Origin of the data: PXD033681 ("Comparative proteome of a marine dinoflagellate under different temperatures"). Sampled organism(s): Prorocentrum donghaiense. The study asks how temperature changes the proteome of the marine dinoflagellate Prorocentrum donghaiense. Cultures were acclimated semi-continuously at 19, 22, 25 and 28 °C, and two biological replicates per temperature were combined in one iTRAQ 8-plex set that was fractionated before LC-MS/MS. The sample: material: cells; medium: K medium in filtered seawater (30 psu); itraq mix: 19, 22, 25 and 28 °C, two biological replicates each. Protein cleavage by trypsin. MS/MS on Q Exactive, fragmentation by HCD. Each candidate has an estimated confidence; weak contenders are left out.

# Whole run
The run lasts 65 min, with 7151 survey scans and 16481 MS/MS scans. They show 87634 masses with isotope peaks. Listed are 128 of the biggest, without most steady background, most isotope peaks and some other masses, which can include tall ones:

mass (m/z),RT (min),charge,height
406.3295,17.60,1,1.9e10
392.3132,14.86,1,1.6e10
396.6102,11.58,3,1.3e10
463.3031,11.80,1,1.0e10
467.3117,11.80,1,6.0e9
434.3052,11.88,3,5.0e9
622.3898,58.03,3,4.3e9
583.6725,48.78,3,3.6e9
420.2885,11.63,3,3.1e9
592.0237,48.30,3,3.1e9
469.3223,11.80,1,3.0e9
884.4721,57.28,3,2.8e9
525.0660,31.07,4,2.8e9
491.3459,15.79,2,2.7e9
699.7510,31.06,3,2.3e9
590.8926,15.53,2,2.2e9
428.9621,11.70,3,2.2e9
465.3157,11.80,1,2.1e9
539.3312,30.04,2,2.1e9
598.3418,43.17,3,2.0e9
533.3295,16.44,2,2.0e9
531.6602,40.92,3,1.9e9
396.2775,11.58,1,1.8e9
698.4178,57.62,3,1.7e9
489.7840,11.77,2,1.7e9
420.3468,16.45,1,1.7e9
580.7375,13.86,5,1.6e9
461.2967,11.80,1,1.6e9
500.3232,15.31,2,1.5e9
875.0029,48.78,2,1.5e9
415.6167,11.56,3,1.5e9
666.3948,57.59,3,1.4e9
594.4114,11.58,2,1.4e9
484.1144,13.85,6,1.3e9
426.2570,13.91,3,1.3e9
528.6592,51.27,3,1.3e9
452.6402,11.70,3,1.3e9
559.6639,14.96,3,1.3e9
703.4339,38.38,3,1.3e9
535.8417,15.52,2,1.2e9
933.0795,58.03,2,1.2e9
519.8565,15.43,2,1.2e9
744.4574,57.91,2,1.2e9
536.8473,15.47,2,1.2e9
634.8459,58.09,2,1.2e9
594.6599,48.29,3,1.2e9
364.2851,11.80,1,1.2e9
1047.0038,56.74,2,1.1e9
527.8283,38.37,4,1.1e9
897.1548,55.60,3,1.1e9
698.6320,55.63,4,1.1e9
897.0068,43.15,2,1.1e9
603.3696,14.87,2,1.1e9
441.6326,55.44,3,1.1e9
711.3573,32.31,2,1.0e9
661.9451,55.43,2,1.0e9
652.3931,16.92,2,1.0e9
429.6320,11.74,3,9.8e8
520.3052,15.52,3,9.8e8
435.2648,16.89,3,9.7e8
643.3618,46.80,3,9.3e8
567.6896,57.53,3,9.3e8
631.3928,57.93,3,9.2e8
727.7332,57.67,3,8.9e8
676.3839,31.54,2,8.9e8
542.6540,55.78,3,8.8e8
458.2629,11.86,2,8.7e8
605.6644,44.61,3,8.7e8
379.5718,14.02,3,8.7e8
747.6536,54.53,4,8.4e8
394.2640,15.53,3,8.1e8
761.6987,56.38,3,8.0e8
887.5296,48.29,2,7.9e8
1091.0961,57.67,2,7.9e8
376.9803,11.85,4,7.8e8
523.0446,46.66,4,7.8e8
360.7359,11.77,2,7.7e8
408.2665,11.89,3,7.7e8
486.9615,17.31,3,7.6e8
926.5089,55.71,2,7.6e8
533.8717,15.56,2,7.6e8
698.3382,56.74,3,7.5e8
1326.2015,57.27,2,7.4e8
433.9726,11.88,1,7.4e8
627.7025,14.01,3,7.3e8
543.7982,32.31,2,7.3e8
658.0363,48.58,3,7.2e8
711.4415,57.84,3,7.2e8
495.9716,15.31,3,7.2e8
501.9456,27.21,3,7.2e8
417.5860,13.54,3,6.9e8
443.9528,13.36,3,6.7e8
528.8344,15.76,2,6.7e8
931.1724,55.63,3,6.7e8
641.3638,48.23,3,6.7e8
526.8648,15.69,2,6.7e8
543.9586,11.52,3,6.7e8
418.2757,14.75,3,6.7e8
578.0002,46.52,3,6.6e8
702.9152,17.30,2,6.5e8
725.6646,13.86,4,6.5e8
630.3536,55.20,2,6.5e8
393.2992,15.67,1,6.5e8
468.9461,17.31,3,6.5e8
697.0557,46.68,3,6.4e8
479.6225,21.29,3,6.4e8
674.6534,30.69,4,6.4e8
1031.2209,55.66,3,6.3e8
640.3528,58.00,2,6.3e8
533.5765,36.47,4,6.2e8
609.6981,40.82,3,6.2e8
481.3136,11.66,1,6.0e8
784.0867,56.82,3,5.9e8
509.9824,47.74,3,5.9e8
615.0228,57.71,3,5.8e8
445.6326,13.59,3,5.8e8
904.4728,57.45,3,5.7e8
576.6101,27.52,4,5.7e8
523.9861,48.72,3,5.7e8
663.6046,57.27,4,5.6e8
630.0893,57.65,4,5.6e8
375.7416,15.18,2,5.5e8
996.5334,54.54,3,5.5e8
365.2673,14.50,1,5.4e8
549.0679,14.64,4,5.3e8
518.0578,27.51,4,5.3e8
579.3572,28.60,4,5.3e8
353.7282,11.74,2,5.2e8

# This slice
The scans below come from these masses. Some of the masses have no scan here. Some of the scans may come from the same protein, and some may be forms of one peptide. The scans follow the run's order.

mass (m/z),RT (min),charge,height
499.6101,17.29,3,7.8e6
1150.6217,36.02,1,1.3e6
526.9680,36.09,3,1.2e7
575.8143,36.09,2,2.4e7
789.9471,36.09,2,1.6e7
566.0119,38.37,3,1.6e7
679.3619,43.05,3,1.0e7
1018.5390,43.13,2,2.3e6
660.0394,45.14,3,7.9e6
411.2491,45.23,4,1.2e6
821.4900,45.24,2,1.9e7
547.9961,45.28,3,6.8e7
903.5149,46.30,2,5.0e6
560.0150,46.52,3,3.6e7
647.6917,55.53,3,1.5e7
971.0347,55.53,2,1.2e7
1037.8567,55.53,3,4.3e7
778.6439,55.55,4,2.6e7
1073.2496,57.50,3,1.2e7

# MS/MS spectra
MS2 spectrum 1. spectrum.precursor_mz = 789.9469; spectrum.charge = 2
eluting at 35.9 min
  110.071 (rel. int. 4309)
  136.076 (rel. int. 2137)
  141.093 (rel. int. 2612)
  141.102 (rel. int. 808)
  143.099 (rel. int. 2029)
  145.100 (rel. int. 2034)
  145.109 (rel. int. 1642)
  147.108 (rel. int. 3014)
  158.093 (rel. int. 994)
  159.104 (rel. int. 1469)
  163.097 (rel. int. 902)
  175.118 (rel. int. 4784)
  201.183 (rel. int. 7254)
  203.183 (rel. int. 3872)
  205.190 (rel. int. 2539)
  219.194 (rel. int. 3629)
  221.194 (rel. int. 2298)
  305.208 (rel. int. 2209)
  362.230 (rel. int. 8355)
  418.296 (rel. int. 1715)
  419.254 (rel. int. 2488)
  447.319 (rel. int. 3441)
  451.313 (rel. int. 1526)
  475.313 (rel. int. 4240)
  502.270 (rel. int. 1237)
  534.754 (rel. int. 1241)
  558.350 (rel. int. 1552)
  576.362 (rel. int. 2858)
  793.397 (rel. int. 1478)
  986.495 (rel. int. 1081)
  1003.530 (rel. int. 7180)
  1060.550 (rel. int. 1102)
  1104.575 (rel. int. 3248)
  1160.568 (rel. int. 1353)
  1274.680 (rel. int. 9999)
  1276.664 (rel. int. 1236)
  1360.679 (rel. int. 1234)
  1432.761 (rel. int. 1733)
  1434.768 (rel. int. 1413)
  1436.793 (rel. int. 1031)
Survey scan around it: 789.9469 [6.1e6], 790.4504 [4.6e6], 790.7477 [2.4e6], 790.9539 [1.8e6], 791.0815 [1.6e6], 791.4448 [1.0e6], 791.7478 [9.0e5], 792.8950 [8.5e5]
Best hit: [iTRAQ8plex]-GITPLGYAVGGNR
Probability: 0.99
Protein: Ankyrin repeat domain-containing protein (PCOR1329_LOCUS79571, A0ABN9XTP6, Prorocentrum cordatum)
Matched peaks:
175.118,y(1)+
502.270,y(5)+
793.397,y(8)+
1003.530,y(10)+
1104.575,y(11)+
362.230,b(1)+
475.313,b(2)+
576.362,b(3)+
158.093,y(1)-NH3+
986.495,y(10)-NH3+
558.350,b(3)-H2O+
447.319,a(2)+
136.076,Imm-Y

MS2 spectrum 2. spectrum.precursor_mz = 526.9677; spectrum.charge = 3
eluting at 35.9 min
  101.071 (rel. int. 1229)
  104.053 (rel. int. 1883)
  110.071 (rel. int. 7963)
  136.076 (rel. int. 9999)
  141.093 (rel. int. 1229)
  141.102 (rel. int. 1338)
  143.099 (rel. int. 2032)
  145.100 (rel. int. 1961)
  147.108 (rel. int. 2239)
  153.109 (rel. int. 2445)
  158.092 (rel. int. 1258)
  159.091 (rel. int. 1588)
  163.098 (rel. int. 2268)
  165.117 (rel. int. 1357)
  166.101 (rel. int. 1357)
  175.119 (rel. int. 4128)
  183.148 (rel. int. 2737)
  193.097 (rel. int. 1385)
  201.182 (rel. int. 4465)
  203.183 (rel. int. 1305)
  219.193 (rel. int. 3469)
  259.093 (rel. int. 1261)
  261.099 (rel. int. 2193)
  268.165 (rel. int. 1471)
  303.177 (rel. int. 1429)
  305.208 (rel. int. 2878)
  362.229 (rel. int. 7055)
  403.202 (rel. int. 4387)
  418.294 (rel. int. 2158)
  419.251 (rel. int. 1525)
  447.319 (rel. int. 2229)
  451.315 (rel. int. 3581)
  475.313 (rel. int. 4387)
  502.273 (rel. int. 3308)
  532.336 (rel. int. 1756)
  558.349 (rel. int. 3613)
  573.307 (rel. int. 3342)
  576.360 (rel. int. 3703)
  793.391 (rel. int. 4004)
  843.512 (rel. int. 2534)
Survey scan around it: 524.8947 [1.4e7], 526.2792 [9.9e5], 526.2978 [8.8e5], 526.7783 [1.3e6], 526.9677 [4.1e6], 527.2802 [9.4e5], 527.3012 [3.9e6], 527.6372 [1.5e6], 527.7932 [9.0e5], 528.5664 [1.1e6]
Same neutral mass as scan 1, at another charge and at about the same time. The peaks in common include scan 1's b(1)+, b(2)+, b(3)+, y(1)+, y(5)+ and y(8)+.
Best hit: [iTRAQ8plex]-GITPLGYAVGGNR
Probability: 0.99
Protein: Ankyrin repeat domain-containing protein (PCOR1329_LOCUS79571, A0ABN9XTP6, Prorocentrum cordatum)
Matched peaks:
175.119,y(1)+
403.202,y(4)+
502.273,y(5)+
573.307,y(6)+
793.391,y(8)+
362.229,b(1)+
475.313,b(2)+
576.360,b(3)+
843.512,b(6)+
158.092,y(1)-NH3+
558.349,b(3)-H2O+
447.319,a(2)+
268.165,int. PLG
136.076,Imm-Y
305.208,intact tag

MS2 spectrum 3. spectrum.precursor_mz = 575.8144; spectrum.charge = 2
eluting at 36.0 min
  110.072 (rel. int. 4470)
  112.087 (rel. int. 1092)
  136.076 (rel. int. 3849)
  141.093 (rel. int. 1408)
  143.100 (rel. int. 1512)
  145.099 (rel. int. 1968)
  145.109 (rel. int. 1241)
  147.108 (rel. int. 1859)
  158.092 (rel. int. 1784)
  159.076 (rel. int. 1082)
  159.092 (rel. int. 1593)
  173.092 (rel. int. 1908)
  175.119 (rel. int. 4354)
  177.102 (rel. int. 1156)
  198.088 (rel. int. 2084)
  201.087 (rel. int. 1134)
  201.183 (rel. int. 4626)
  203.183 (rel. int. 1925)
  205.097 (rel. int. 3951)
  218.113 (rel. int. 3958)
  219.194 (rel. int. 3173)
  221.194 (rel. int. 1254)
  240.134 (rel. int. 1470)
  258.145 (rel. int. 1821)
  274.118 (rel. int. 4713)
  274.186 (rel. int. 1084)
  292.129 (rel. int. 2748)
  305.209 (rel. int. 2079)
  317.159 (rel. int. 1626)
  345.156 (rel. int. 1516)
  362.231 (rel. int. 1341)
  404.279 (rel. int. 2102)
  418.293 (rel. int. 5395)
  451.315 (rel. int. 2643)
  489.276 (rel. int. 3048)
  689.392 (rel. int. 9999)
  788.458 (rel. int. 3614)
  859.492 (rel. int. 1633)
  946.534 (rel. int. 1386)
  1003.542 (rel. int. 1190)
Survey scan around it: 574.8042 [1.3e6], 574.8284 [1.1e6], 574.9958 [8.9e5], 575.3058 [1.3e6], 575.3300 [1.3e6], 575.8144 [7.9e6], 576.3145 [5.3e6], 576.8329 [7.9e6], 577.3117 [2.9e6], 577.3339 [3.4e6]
Best hit: FGSAVLSGLSGR
Probability: 0.99
Protein: a variant or close relative of Photosystem I reaction center subunit III (PCOR1329_LOCUS11048, A0ABN9QH21, Prorocentrum cordatum)
Matched peaks:
175.119,y(1)+
489.276,y(5)+
689.392,y(7)+
788.458,y(8)+
859.492,y(9)+
946.534,y(10)+
1003.542,y(11)+
205.097,b(2)+
292.129,b(3)+
158.092,y(1)-NH3+
274.118,b(3)-H2O+
345.156,b(4)-H2O+
177.102,a(2)+
159.076,int. SA
240.134,int. SAV-H2O
258.145,int. SAV
112.087,Imm-R-NH3

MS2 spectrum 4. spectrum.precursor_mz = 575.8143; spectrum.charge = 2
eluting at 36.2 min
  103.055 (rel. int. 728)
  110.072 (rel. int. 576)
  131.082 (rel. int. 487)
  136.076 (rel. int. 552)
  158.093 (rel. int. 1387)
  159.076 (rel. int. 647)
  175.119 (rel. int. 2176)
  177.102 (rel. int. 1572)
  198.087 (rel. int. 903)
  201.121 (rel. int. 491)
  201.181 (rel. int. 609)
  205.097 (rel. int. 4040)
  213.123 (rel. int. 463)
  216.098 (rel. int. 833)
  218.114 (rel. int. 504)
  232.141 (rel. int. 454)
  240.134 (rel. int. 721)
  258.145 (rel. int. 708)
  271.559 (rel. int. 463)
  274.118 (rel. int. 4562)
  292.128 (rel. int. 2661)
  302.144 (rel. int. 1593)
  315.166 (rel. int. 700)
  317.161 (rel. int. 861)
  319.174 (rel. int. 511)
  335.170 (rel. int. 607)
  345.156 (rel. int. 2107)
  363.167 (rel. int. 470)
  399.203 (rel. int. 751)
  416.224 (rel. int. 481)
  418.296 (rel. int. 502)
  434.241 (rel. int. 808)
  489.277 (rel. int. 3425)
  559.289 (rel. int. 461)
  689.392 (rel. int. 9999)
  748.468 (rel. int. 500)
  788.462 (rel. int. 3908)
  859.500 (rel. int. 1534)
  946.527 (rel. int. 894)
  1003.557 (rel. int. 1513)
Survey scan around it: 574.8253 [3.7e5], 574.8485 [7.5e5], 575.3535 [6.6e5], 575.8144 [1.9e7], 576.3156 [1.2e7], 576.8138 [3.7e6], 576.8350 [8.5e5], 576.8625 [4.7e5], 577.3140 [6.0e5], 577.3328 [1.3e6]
The same precursor as scan 3 and at about the same time. The peaks in common include that scan's b(3)+, y(1)+, y(5)+, y(7)+, y(8)+, y(9)+, y(10)+ and y(11)+.
Best hit: FGSAVLSGLSGR
Probability: 0.99
Protein: a variant or close relative of Photosystem I reaction center subunit III (PCOR1329_LOCUS11048, A0ABN9QH21, Prorocentrum cordatum)
Matched peaks:
175.119,y(1)+
232.141,y(2)+
319.174,y(3)+
489.277,y(5)+
689.392,y(7)+
788.462,y(8)+
859.500,y(9)+
946.527,y(10)+
1003.557,y(11)+
205.097,b(2)+
292.128,b(3)+
363.167,b(4)+
158.093,y(1)-NH3+
302.144,y(3)-NH3+
559.289,y(6)-NH3+
274.118,b(3)-H2O+
345.156,b(4)-H2O+
177.102,a(2)+
335.170,a(4)+
131.082,int. SA-CO
159.076,int. SA
198.087,int. GSA-H2O
201.121,int. LS
216.098,int. GSA
240.134,int. SAV-H2O
258.145,int. SAV
315.166,int. GSAV

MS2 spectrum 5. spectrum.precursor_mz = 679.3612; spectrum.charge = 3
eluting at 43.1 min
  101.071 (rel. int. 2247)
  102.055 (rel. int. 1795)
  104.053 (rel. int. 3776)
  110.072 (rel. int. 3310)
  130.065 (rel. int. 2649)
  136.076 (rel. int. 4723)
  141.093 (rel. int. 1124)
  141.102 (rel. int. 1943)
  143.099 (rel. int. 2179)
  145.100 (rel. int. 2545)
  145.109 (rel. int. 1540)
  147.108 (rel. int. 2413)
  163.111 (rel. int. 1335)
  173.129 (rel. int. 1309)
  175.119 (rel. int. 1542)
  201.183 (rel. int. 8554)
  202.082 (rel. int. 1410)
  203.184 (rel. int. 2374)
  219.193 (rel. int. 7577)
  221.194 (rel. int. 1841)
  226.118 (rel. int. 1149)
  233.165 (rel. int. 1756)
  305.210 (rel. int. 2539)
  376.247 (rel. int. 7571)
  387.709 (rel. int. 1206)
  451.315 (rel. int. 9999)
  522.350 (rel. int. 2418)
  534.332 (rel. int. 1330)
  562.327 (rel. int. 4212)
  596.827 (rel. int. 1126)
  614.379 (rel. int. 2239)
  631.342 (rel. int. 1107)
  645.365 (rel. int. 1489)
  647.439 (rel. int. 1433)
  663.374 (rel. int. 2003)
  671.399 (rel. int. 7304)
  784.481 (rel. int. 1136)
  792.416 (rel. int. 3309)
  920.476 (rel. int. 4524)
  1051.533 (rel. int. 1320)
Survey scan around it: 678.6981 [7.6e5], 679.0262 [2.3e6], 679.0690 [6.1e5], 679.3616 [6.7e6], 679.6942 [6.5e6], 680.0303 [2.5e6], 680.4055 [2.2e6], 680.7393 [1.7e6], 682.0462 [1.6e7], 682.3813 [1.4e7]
Best hit: [iTRAQ8plex]-AWTEQMNSLGYK[iTRAQ8plex]
Probability: 0.99
Protein: Uncharacterized protein (PCOR1329_LOCUS10946, A0ABN9QGW5, Prorocentrum cordatum)
Matched peaks:
451.315,y(1)+
614.379,y(2)+
671.399,y(3)+
784.481,y(4)+
376.247,b(1)+
562.327,b(2)+
663.374,b(3)+
792.416,b(4)+
920.476,b(5)+
645.365,b(3)-H2O+
534.332,a(2)+
202.082,int. NS
101.071,Imm-Q
102.055,Imm-E
104.053,Imm-M
136.076,Imm-Y
305.210,intact tag

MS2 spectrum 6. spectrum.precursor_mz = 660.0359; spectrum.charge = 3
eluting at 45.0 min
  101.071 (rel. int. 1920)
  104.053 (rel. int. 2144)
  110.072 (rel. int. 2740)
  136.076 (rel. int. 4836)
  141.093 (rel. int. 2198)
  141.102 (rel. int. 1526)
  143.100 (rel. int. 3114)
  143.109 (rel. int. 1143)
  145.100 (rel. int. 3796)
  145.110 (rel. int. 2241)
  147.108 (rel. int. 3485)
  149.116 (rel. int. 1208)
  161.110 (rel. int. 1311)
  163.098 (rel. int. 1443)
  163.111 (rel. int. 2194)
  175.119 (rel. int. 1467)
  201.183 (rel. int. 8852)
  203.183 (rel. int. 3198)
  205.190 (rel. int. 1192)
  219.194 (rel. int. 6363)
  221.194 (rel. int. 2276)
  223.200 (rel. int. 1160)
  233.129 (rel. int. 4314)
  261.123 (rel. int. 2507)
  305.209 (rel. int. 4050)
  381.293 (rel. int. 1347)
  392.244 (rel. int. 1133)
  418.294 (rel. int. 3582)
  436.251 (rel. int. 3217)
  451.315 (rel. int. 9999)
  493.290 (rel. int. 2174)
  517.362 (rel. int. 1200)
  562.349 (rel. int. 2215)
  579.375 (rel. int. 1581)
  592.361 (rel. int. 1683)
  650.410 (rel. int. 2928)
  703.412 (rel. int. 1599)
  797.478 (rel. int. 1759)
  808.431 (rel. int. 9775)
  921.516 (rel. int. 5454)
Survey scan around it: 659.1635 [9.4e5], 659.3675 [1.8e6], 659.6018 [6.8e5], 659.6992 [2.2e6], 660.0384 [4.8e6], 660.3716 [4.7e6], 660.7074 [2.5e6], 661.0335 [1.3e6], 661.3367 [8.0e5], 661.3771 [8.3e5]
Best hit: [iTRAQ8plex]-STVTDLPYFAQK[iTRAQ8plex]
Probability: 0.75
Runners-up: [iTRAQ8plex]-STVTDIPYFAQK[iTRAQ8plex] (confidence 0.15)
These differ only by I and L, which have the same mass.
Protein: Photosystem I reaction center subunit III (PCOR1329_LOCUS11048, A0ABN9QH21, Prorocentrum cordatum)
Matched peaks under the best match:
451.315,y(1)+
579.375,y(2)+
650.410,y(3)+
797.478,y(4)+
392.244,b(1)+
493.290,b(2)+
592.361,b(3)+
808.431,b(5)+
921.516,b(6)+
562.349,y(2)-NH3+
101.071,Imm-Q
136.076,Imm-Y
305.209,intact tag

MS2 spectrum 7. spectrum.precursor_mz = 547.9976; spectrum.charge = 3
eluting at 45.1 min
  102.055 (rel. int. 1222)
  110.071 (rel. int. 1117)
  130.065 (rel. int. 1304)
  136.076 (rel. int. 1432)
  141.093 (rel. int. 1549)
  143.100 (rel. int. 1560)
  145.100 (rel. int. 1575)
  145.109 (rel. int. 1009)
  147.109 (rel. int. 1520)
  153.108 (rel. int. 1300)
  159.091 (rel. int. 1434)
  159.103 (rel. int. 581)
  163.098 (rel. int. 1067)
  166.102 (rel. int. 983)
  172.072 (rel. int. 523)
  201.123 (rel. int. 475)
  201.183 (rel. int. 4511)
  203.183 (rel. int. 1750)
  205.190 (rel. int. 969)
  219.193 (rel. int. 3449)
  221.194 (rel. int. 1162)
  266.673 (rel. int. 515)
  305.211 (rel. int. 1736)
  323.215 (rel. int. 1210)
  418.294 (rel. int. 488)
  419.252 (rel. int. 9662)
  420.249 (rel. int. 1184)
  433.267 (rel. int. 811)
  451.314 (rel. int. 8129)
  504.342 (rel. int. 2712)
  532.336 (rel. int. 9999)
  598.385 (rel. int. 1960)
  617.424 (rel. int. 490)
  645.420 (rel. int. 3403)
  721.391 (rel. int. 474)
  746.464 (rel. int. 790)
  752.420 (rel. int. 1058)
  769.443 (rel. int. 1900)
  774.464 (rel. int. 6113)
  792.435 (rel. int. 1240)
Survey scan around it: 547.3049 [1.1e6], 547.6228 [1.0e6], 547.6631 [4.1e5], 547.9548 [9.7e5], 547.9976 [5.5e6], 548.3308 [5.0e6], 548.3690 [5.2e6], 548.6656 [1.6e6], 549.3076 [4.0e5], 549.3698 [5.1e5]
Best hit: [iTRAQ8plex]-NLLEVGNFK[iTRAQ8plex]
Probability: 0.99
Protein: PABC domain-containing protein (PCOR1329_LOCUS52051, A0ABN9UVH1, Prorocentrum cordatum)
Matched peaks:
451.314,y(1)+
598.385,y(2)+
769.443,y(4)+
419.252,b(1)+
532.336,b(2)+
645.420,b(3)+
774.464,b(4)+
752.420,y(4)-NH3+
504.342,a(2)+
617.424,a(3)+
746.464,a(4)+
172.072,int. GN
102.055,Imm-E
305.211,intact tag

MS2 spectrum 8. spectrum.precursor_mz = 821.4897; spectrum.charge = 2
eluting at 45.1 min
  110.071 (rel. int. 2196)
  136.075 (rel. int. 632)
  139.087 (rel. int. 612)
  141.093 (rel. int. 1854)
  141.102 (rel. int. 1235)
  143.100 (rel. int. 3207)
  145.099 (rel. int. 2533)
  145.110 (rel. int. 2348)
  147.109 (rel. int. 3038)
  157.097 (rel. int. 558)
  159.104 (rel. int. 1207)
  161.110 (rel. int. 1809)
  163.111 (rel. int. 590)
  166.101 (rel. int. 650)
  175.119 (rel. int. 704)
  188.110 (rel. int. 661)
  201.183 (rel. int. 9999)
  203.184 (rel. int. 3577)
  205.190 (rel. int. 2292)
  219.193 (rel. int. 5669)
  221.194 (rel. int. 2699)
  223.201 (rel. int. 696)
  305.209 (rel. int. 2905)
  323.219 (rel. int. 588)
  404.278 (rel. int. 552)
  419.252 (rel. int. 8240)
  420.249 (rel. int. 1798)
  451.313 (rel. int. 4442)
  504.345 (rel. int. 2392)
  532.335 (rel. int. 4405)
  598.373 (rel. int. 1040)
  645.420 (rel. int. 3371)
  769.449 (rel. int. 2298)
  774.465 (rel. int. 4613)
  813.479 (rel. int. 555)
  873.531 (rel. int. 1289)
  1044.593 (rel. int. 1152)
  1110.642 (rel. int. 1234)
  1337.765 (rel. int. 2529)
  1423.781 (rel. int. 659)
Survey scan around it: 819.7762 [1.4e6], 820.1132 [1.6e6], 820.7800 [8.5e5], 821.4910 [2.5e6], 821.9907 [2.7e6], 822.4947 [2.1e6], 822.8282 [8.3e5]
The same neutral mass as scan 7, at another charge and at about the same time. Recurring here: that scan's b(1)+, b(2)+, b(3)+, b(4)+, y(1)+, y(2)+ and y(4)+.
Best hit: [iTRAQ8plex]-NLLEVGNFK[iTRAQ8plex]
Probability: 0.99
Protein: PABC domain-containing protein (PCOR1329_LOCUS52051, A0ABN9UVH1, Prorocentrum cordatum)
Matched peaks:
451.313,y(1)+
598.373,y(2)+
769.449,y(4)+
1110.642,y(7)+
419.252,b(1)+
532.335,b(2)+
645.420,b(3)+
774.465,b(4)+
873.531,b(5)+
1044.593,b(7)+
504.345,a(2)+
305.209,intact tag

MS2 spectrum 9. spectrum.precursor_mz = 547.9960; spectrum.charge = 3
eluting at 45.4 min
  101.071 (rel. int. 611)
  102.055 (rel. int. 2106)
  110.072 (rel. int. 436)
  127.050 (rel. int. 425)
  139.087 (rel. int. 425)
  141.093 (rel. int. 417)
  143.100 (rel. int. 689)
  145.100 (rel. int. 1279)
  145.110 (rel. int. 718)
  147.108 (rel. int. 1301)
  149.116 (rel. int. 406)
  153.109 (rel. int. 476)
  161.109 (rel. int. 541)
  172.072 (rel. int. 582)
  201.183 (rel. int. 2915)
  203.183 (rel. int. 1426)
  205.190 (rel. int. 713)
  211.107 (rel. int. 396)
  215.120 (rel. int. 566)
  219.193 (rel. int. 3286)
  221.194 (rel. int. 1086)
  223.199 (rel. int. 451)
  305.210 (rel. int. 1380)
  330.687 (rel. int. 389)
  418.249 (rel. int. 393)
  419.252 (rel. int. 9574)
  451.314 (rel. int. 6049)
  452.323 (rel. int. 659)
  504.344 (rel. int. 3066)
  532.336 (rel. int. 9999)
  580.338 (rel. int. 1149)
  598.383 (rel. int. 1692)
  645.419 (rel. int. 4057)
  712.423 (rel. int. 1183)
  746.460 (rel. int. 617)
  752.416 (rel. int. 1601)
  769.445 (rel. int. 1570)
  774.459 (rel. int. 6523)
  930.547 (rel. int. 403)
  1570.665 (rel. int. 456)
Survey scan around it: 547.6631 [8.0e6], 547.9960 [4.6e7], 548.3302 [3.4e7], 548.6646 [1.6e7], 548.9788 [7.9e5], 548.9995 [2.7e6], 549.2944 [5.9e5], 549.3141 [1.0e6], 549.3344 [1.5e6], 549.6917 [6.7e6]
The same neutral mass as scan 8, at another charge and at about the same time. The peaks in common include that scan's b(1)+, b(2)+, b(3)+, b(4)+, y(1)+, y(2)+ and y(4)+.
Best hit: [iTRAQ8plex]-NLLEVGNFK[iTRAQ8plex]
Probability: 0.99
Protein: PABC domain-containing protein (PCOR1329_LOCUS52051, A0ABN9UVH1, Prorocentrum cordatum)
Matched peaks:
451.314,y(1)+
598.383,y(2)+
712.423,y(3)+
769.445,y(4)+
419.252,b(1)+
532.336,b(2)+
645.419,b(3)+
774.459,b(4)+
930.547,b(6)+
752.416,y(4)-NH3+
504.344,a(2)+
746.460,a(4)+
172.072,int. GN
102.055,Imm-E
305.210,intact tag

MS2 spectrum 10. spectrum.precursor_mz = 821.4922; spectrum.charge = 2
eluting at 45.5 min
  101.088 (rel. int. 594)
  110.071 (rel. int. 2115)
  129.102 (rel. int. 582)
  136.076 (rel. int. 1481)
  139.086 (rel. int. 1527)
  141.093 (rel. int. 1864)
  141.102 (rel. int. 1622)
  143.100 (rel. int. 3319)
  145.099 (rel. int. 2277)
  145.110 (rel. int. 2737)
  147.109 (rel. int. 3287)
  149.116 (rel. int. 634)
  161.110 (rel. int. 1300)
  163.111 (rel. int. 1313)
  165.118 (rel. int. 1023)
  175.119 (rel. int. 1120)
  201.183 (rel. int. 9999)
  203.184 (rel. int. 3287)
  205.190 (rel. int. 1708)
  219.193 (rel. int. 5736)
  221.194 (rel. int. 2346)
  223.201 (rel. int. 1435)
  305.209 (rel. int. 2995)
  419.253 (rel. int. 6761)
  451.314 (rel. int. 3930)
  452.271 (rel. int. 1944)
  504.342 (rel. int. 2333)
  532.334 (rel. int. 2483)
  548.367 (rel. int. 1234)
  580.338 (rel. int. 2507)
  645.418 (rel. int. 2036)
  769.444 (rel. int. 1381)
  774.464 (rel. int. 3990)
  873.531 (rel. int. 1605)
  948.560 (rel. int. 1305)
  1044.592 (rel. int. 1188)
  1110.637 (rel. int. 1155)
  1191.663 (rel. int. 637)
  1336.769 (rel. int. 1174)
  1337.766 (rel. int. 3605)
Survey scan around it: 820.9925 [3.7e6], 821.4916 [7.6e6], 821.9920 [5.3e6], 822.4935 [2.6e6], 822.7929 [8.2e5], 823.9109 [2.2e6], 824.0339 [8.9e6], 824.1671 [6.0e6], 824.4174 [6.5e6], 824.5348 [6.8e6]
Same neutral mass as scan 7, in a different charge state and at about the same time. Recurring here: scan 7's b(1)+, b(2)+, b(3)+, b(4)+, y(1)+ and y(4)+.
Best hit: [iTRAQ8plex]-NLLEVGNFK[iTRAQ8plex]
Probability: 0.99
Protein: PABC domain-containing protein (PCOR1329_LOCUS52051, A0ABN9UVH1, Prorocentrum cordatum)
Matched peaks:
451.314,y(1)+
769.444,y(4)+
1110.637,y(7)+
419.253,b(1)+
532.334,b(2)+
645.418,b(3)+
774.464,b(4)+
873.531,b(5)+
1044.592,b(7)+
1191.663,b(8)+
504.342,a(2)+
305.209,intact tag

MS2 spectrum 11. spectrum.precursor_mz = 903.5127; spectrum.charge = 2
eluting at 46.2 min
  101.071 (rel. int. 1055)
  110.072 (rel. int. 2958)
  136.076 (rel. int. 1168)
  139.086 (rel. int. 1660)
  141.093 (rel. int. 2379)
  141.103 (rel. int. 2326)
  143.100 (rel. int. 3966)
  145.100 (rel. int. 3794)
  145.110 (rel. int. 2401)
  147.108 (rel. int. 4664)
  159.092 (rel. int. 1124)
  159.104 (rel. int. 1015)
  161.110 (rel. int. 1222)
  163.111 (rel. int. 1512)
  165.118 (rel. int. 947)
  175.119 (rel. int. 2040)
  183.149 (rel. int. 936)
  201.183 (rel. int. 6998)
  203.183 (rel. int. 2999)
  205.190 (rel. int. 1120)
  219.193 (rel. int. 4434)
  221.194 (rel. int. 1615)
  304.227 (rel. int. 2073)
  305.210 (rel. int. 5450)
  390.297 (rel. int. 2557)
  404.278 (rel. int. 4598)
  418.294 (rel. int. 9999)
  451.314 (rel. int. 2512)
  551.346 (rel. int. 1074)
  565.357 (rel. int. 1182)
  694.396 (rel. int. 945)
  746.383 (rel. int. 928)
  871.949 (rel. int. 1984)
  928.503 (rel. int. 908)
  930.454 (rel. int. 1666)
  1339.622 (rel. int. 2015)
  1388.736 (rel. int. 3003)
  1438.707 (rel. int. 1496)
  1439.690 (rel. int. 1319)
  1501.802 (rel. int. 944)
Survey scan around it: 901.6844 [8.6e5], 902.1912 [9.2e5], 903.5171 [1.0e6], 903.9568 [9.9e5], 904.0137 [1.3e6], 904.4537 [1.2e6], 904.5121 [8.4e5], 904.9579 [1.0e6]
Best hit: [iTRAQ8plex]-IPLSYSFENK[iTRAQ8plex]
Probability: 0.75
Protein: Beta-glucosidase (PCOR1329_LOCUS36981, A0ABN9TAC3, Prorocentrum cordatum), if the peptide is right
Matched peaks:
451.314,y(1)+
565.357,y(2)+
694.396,y(3)+
928.503,y(5)+
1388.736,y(9)+
418.294,b(1)+
390.297,a(1)+
136.076,Imm-Y
305.210,intact tag

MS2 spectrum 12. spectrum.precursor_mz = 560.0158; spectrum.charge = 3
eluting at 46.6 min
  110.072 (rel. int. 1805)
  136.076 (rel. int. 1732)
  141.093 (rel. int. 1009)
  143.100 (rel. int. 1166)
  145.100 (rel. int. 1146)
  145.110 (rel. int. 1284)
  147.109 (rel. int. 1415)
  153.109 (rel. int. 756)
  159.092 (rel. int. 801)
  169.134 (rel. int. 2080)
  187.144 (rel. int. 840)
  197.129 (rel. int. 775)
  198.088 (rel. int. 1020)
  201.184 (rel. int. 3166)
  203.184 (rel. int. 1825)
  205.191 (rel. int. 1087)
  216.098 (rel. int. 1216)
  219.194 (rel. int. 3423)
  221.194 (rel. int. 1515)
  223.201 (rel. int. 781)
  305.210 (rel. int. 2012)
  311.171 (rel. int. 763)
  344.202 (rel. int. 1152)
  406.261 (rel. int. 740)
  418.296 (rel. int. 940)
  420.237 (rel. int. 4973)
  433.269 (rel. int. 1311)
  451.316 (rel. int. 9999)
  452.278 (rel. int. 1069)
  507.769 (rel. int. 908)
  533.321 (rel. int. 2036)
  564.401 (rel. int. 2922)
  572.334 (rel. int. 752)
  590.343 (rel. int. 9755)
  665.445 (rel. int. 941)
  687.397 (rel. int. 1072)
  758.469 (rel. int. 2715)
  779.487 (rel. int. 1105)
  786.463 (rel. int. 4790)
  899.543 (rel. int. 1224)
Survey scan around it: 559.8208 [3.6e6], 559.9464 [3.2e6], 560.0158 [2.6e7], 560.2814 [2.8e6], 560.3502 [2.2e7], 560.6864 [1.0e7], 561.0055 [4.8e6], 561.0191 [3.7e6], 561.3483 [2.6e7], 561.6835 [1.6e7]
Best hit: unidentified

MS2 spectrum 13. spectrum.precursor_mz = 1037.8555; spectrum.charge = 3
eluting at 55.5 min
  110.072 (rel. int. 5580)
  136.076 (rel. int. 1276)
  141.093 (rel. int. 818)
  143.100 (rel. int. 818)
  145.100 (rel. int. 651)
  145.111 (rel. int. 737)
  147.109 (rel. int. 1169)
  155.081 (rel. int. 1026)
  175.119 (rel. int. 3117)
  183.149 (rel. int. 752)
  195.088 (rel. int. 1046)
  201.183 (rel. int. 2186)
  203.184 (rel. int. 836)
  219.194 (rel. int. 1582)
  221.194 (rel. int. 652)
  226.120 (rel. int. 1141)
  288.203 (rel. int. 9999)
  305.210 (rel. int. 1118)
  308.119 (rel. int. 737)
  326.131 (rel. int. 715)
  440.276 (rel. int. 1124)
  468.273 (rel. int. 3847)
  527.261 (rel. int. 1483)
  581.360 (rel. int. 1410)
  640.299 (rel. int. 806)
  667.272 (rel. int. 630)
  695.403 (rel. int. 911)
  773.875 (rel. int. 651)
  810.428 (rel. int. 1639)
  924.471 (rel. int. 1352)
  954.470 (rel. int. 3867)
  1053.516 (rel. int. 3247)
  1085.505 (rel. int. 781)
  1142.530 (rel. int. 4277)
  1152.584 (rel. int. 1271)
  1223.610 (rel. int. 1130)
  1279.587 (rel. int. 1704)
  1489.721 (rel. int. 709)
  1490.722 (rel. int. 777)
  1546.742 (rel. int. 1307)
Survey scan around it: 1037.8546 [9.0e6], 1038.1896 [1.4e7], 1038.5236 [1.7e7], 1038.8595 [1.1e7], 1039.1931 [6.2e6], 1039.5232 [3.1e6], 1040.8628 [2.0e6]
Best hit: [iTRAQ8plex]-YLNDNEVAATGLGPLHGMPQYYDLR
Probability: 0.99
Protein: Mitochondrial-processing peptidase subunit beta (PCOR1329_LOCUS14155, A0ABN9T019, Prorocentrum cordatum)
Matched peaks:
175.119,y(1)+
288.203,y(2)+
954.470,y(7)+
1085.505,y(8)+
1142.530,y(9)+
1279.587,y(10)+
640.299,y(10)++
1489.721,y(12)+
1546.742,y(13)+
773.875,y(13)++
468.273,b(1)+
581.360,b(2)+
695.403,b(3)+
810.428,b(4)+
924.471,b(5)+
1053.516,b(6)+
1152.584,b(7)+
1223.610,b(8)+
440.276,a(1)+
155.081,int. GP
195.088,int. HG
226.120,int. PQ
667.272,int. PQYYD
110.072,Imm-H
136.076,Imm-Y
305.210,intact tag
1490.722,y(12)+ 13C

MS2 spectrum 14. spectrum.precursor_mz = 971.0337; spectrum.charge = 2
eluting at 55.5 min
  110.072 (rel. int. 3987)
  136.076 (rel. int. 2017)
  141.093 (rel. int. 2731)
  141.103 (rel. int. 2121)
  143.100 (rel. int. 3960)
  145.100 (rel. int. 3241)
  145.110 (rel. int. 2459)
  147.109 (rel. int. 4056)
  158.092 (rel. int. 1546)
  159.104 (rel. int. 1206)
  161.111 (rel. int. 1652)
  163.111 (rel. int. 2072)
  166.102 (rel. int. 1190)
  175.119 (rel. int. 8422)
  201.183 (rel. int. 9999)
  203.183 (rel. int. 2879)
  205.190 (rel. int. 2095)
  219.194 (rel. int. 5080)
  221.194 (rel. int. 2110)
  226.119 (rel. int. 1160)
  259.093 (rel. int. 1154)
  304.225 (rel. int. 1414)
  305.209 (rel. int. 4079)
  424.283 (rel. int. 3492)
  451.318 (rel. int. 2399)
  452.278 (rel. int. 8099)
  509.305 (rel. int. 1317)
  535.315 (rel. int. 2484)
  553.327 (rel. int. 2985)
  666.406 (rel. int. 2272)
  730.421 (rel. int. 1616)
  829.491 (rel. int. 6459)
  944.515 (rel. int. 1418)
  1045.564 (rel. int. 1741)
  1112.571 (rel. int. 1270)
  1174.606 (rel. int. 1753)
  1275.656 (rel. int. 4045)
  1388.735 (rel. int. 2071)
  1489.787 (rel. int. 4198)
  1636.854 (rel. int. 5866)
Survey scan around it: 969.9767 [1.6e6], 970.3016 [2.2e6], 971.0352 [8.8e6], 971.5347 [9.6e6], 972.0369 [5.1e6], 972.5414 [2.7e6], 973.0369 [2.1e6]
Best hit: [iTRAQ8plex]-FTLTETDVSVANALR
Probability: 0.99
Protein: DNA-directed RNA polymerase RpoA/D/Rpb3-type domain-containing protein (PCOR1329_LOCUS59717, A0ABN9VRD2, Prorocentrum cordatum)
Matched peaks:
175.119,y(1)+
730.421,y(7)+
829.491,y(8)+
944.515,y(9)+
1045.564,y(10)+
1174.606,y(11)+
1275.656,y(12)+
1388.735,y(13)+
1489.787,y(14)+
452.278,b(1)+
553.327,b(2)+
666.406,b(3)+
1112.571,b(7)+
158.092,y(1)-NH3+
535.315,b(2)-H2O+
1636.854,b(13)-NH3+
424.283,a(1)+

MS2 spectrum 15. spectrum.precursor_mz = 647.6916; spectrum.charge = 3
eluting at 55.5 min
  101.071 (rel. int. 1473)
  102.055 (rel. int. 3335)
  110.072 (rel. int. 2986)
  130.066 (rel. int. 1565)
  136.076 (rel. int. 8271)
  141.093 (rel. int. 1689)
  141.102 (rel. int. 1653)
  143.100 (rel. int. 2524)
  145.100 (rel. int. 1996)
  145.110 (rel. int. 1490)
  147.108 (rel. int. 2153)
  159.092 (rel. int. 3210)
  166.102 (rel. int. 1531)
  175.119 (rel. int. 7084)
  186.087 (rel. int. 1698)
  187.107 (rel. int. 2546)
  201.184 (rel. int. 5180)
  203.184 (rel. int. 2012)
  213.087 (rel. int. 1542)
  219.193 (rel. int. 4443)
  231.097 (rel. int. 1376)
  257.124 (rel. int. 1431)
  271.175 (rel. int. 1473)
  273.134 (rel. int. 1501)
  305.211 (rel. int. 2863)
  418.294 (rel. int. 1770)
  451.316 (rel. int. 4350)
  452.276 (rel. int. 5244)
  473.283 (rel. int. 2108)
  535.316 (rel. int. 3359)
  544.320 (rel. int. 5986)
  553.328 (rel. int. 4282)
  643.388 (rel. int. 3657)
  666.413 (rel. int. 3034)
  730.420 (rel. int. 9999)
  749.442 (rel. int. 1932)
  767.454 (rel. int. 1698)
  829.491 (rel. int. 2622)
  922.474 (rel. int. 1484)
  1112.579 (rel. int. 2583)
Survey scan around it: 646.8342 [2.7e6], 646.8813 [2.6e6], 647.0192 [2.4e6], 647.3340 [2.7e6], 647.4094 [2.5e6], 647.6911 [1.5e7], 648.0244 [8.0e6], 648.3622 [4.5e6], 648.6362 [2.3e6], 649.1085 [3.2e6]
Same neutral mass as scan 14, in a different charge state and at about the same time. Recurring here: scan 14's b(2)+, b(3)+, b(7)+, y(1)+, y(7)+ and y(8)+.
Best hit: [iTRAQ8plex]-FTLTETDVSVANALR
Probability: 0.99
Protein: DNA-directed RNA polymerase RpoA/D/Rpb3-type domain-containing protein (PCOR1329_LOCUS59717, A0ABN9VRD2, Prorocentrum cordatum)
Matched peaks:
175.119,y(1)+
473.283,y(4)+
544.320,y(5)+
643.388,y(6)+
730.420,y(7)+
829.491,y(8)+
553.328,b(2)+
666.413,b(3)+
767.454,b(4)+
1112.579,b(7)+
271.175,y(2)-NH3+
535.316,b(2)-H2O+
186.087,int. AN
187.107,int. VS
213.087,int. TE-H2O
231.097,int. TE
257.124,int. ANA
102.055,Imm-E
305.211,intact tag

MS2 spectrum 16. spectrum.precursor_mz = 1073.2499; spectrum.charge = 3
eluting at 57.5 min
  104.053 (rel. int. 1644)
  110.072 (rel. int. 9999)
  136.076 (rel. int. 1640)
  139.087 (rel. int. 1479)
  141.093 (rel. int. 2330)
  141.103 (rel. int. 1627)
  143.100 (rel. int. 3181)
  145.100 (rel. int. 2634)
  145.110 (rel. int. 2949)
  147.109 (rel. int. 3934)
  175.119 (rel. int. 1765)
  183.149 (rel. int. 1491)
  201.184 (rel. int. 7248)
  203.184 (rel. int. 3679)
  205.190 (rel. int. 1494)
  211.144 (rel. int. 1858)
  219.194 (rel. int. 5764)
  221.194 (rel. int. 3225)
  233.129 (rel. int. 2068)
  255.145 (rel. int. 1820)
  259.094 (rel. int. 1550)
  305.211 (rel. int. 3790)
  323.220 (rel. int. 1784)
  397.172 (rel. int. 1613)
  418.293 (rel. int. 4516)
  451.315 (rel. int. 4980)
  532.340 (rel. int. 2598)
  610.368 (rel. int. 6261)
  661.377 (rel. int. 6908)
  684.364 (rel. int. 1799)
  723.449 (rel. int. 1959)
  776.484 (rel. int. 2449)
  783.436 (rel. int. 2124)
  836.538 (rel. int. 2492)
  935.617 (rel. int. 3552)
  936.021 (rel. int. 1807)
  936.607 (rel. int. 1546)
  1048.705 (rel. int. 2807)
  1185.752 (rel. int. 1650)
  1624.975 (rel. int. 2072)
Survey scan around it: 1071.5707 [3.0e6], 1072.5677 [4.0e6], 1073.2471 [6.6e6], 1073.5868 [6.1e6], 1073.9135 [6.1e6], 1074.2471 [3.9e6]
Best hit: [iTRAQ8plex]-VNEPPVN[Deamidated]FMEEPLTGAHLVLIPAGLPR at M+2
Probability: 0.40
Runners-up: [iTRAQ8plex]-VN[Deamidated]EPPVNFMEEPLTGAHLVLIPAGLPR at M+2 (confidence 0.40); [iTRAQ8plex]-VNEPPVNFMEEPLTGAHLVLIPAGLPR at M+3 (confidence 0.05)
Deamidation and a 13C precursor both add about 1 Da.
Protein: Photosystem I reaction center subunit III (PCOR1329_LOCUS11048, A0ABN9QH21, Prorocentrum cordatum)
Matched peaks under the best match:
175.119,y(1)+
610.368,y(6)+
723.449,y(7)+
836.538,y(8)+
935.617,y(9)+
1048.705,y(10)+
1185.752,y(11)+
1624.975,y(16)+
255.145,y(2)-NH3+
104.053,Imm-M
110.072,Imm-H
305.211,intact tag

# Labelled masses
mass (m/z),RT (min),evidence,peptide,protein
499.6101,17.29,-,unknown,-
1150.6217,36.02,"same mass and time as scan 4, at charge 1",FGSAVLSGLSGR,a variant or close relative of Photosystem I reaction center subunit III (A0ABN9QH21)
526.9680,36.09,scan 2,[iTRAQ8plex]-GITPLGYAVGGNR,Ankyrin repeat domain-containing protein (A0ABN9XTP6)
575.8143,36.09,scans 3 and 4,FGSAVLSGLSGR,a variant or close relative of Photosystem I reaction center subunit III (A0ABN9QH21)
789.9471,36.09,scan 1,[iTRAQ8plex]-GITPLGYAVGGNR,Ankyrin repeat domain-containing protein (A0ABN9XTP6)
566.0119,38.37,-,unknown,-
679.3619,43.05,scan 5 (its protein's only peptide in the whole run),[iTRAQ8plex]-AWTEQMNSLGYK[iTRAQ8plex],Uncharacterized protein (A0ABN9QGW5) (rests on one peptide)
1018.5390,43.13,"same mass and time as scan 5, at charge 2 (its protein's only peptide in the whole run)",[iTRAQ8plex]-AWTEQMNSLGYK[iTRAQ8plex],Uncharacterized protein (A0ABN9QGW5) (rests on one peptide)
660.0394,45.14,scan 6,[iTRAQ8plex]-STVTDLPYFAQK[iTRAQ8plex] (I or L uncertain),Photosystem I reaction center subunit III (A0ABN9QH21)
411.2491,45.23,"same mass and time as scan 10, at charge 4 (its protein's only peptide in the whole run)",[iTRAQ8plex]-NLLEVGNFK[iTRAQ8plex],PABC domain-containing protein (A0ABN9UVH1) (rests on one peptide)
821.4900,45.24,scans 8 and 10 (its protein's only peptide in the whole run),[iTRAQ8plex]-NLLEVGNFK[iTRAQ8plex],PABC domain-containing protein (A0ABN9UVH1) (rests on one peptide)
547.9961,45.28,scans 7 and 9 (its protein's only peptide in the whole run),[iTRAQ8plex]-NLLEVGNFK[iTRAQ8plex],PABC domain-containing protein (A0ABN9UVH1) (rests on one peptide)
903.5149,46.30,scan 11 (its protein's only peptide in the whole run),[iTRAQ8plex]-IPLSYSFENK[iTRAQ8plex] (uncertain),"Beta-glucosidase (A0ABN9TAC3), if the peptide is right (rests on one peptide)"
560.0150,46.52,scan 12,unknown,-
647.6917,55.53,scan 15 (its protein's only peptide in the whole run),[iTRAQ8plex]-FTLTETDVSVANALR,DNA-directed RNA polymerase RpoA/D/Rpb3-type domain-containing protein (A0ABN9VRD2) (rests on one peptide)
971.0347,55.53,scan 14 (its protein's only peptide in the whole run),[iTRAQ8plex]-FTLTETDVSVANALR,DNA-directed RNA polymerase RpoA/D/Rpb3-type domain-containing protein (A0ABN9VRD2) (rests on one peptide)
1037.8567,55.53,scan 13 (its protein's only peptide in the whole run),[iTRAQ8plex]-YLNDNEVAATGLGPLHGMPQYYDLR,Mitochondrial-processing peptidase subunit beta (A0ABN9T019) (rests on one peptide)
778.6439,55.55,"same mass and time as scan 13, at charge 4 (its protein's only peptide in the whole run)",[iTRAQ8plex]-YLNDNEVAATGLGPLHGMPQYYDLR,Mitochondrial-processing peptidase subunit beta (A0ABN9T019) (rests on one peptide)
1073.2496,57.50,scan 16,[iTRAQ8plex]-VNEPPVN[Deamidated]FMEEPLTGAHLVLIPAGLPR at M+2 (uncertain),Photosystem I reaction center subunit III (A0ABN9QH21)

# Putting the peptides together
- Scans 3, 4, 6 and 16: 3 peptides of Photosystem I reaction center subunit III (PCOR1329_LOCUS11048, A0ABN9QH21, Prorocentrum cordatum) or of its close relatives.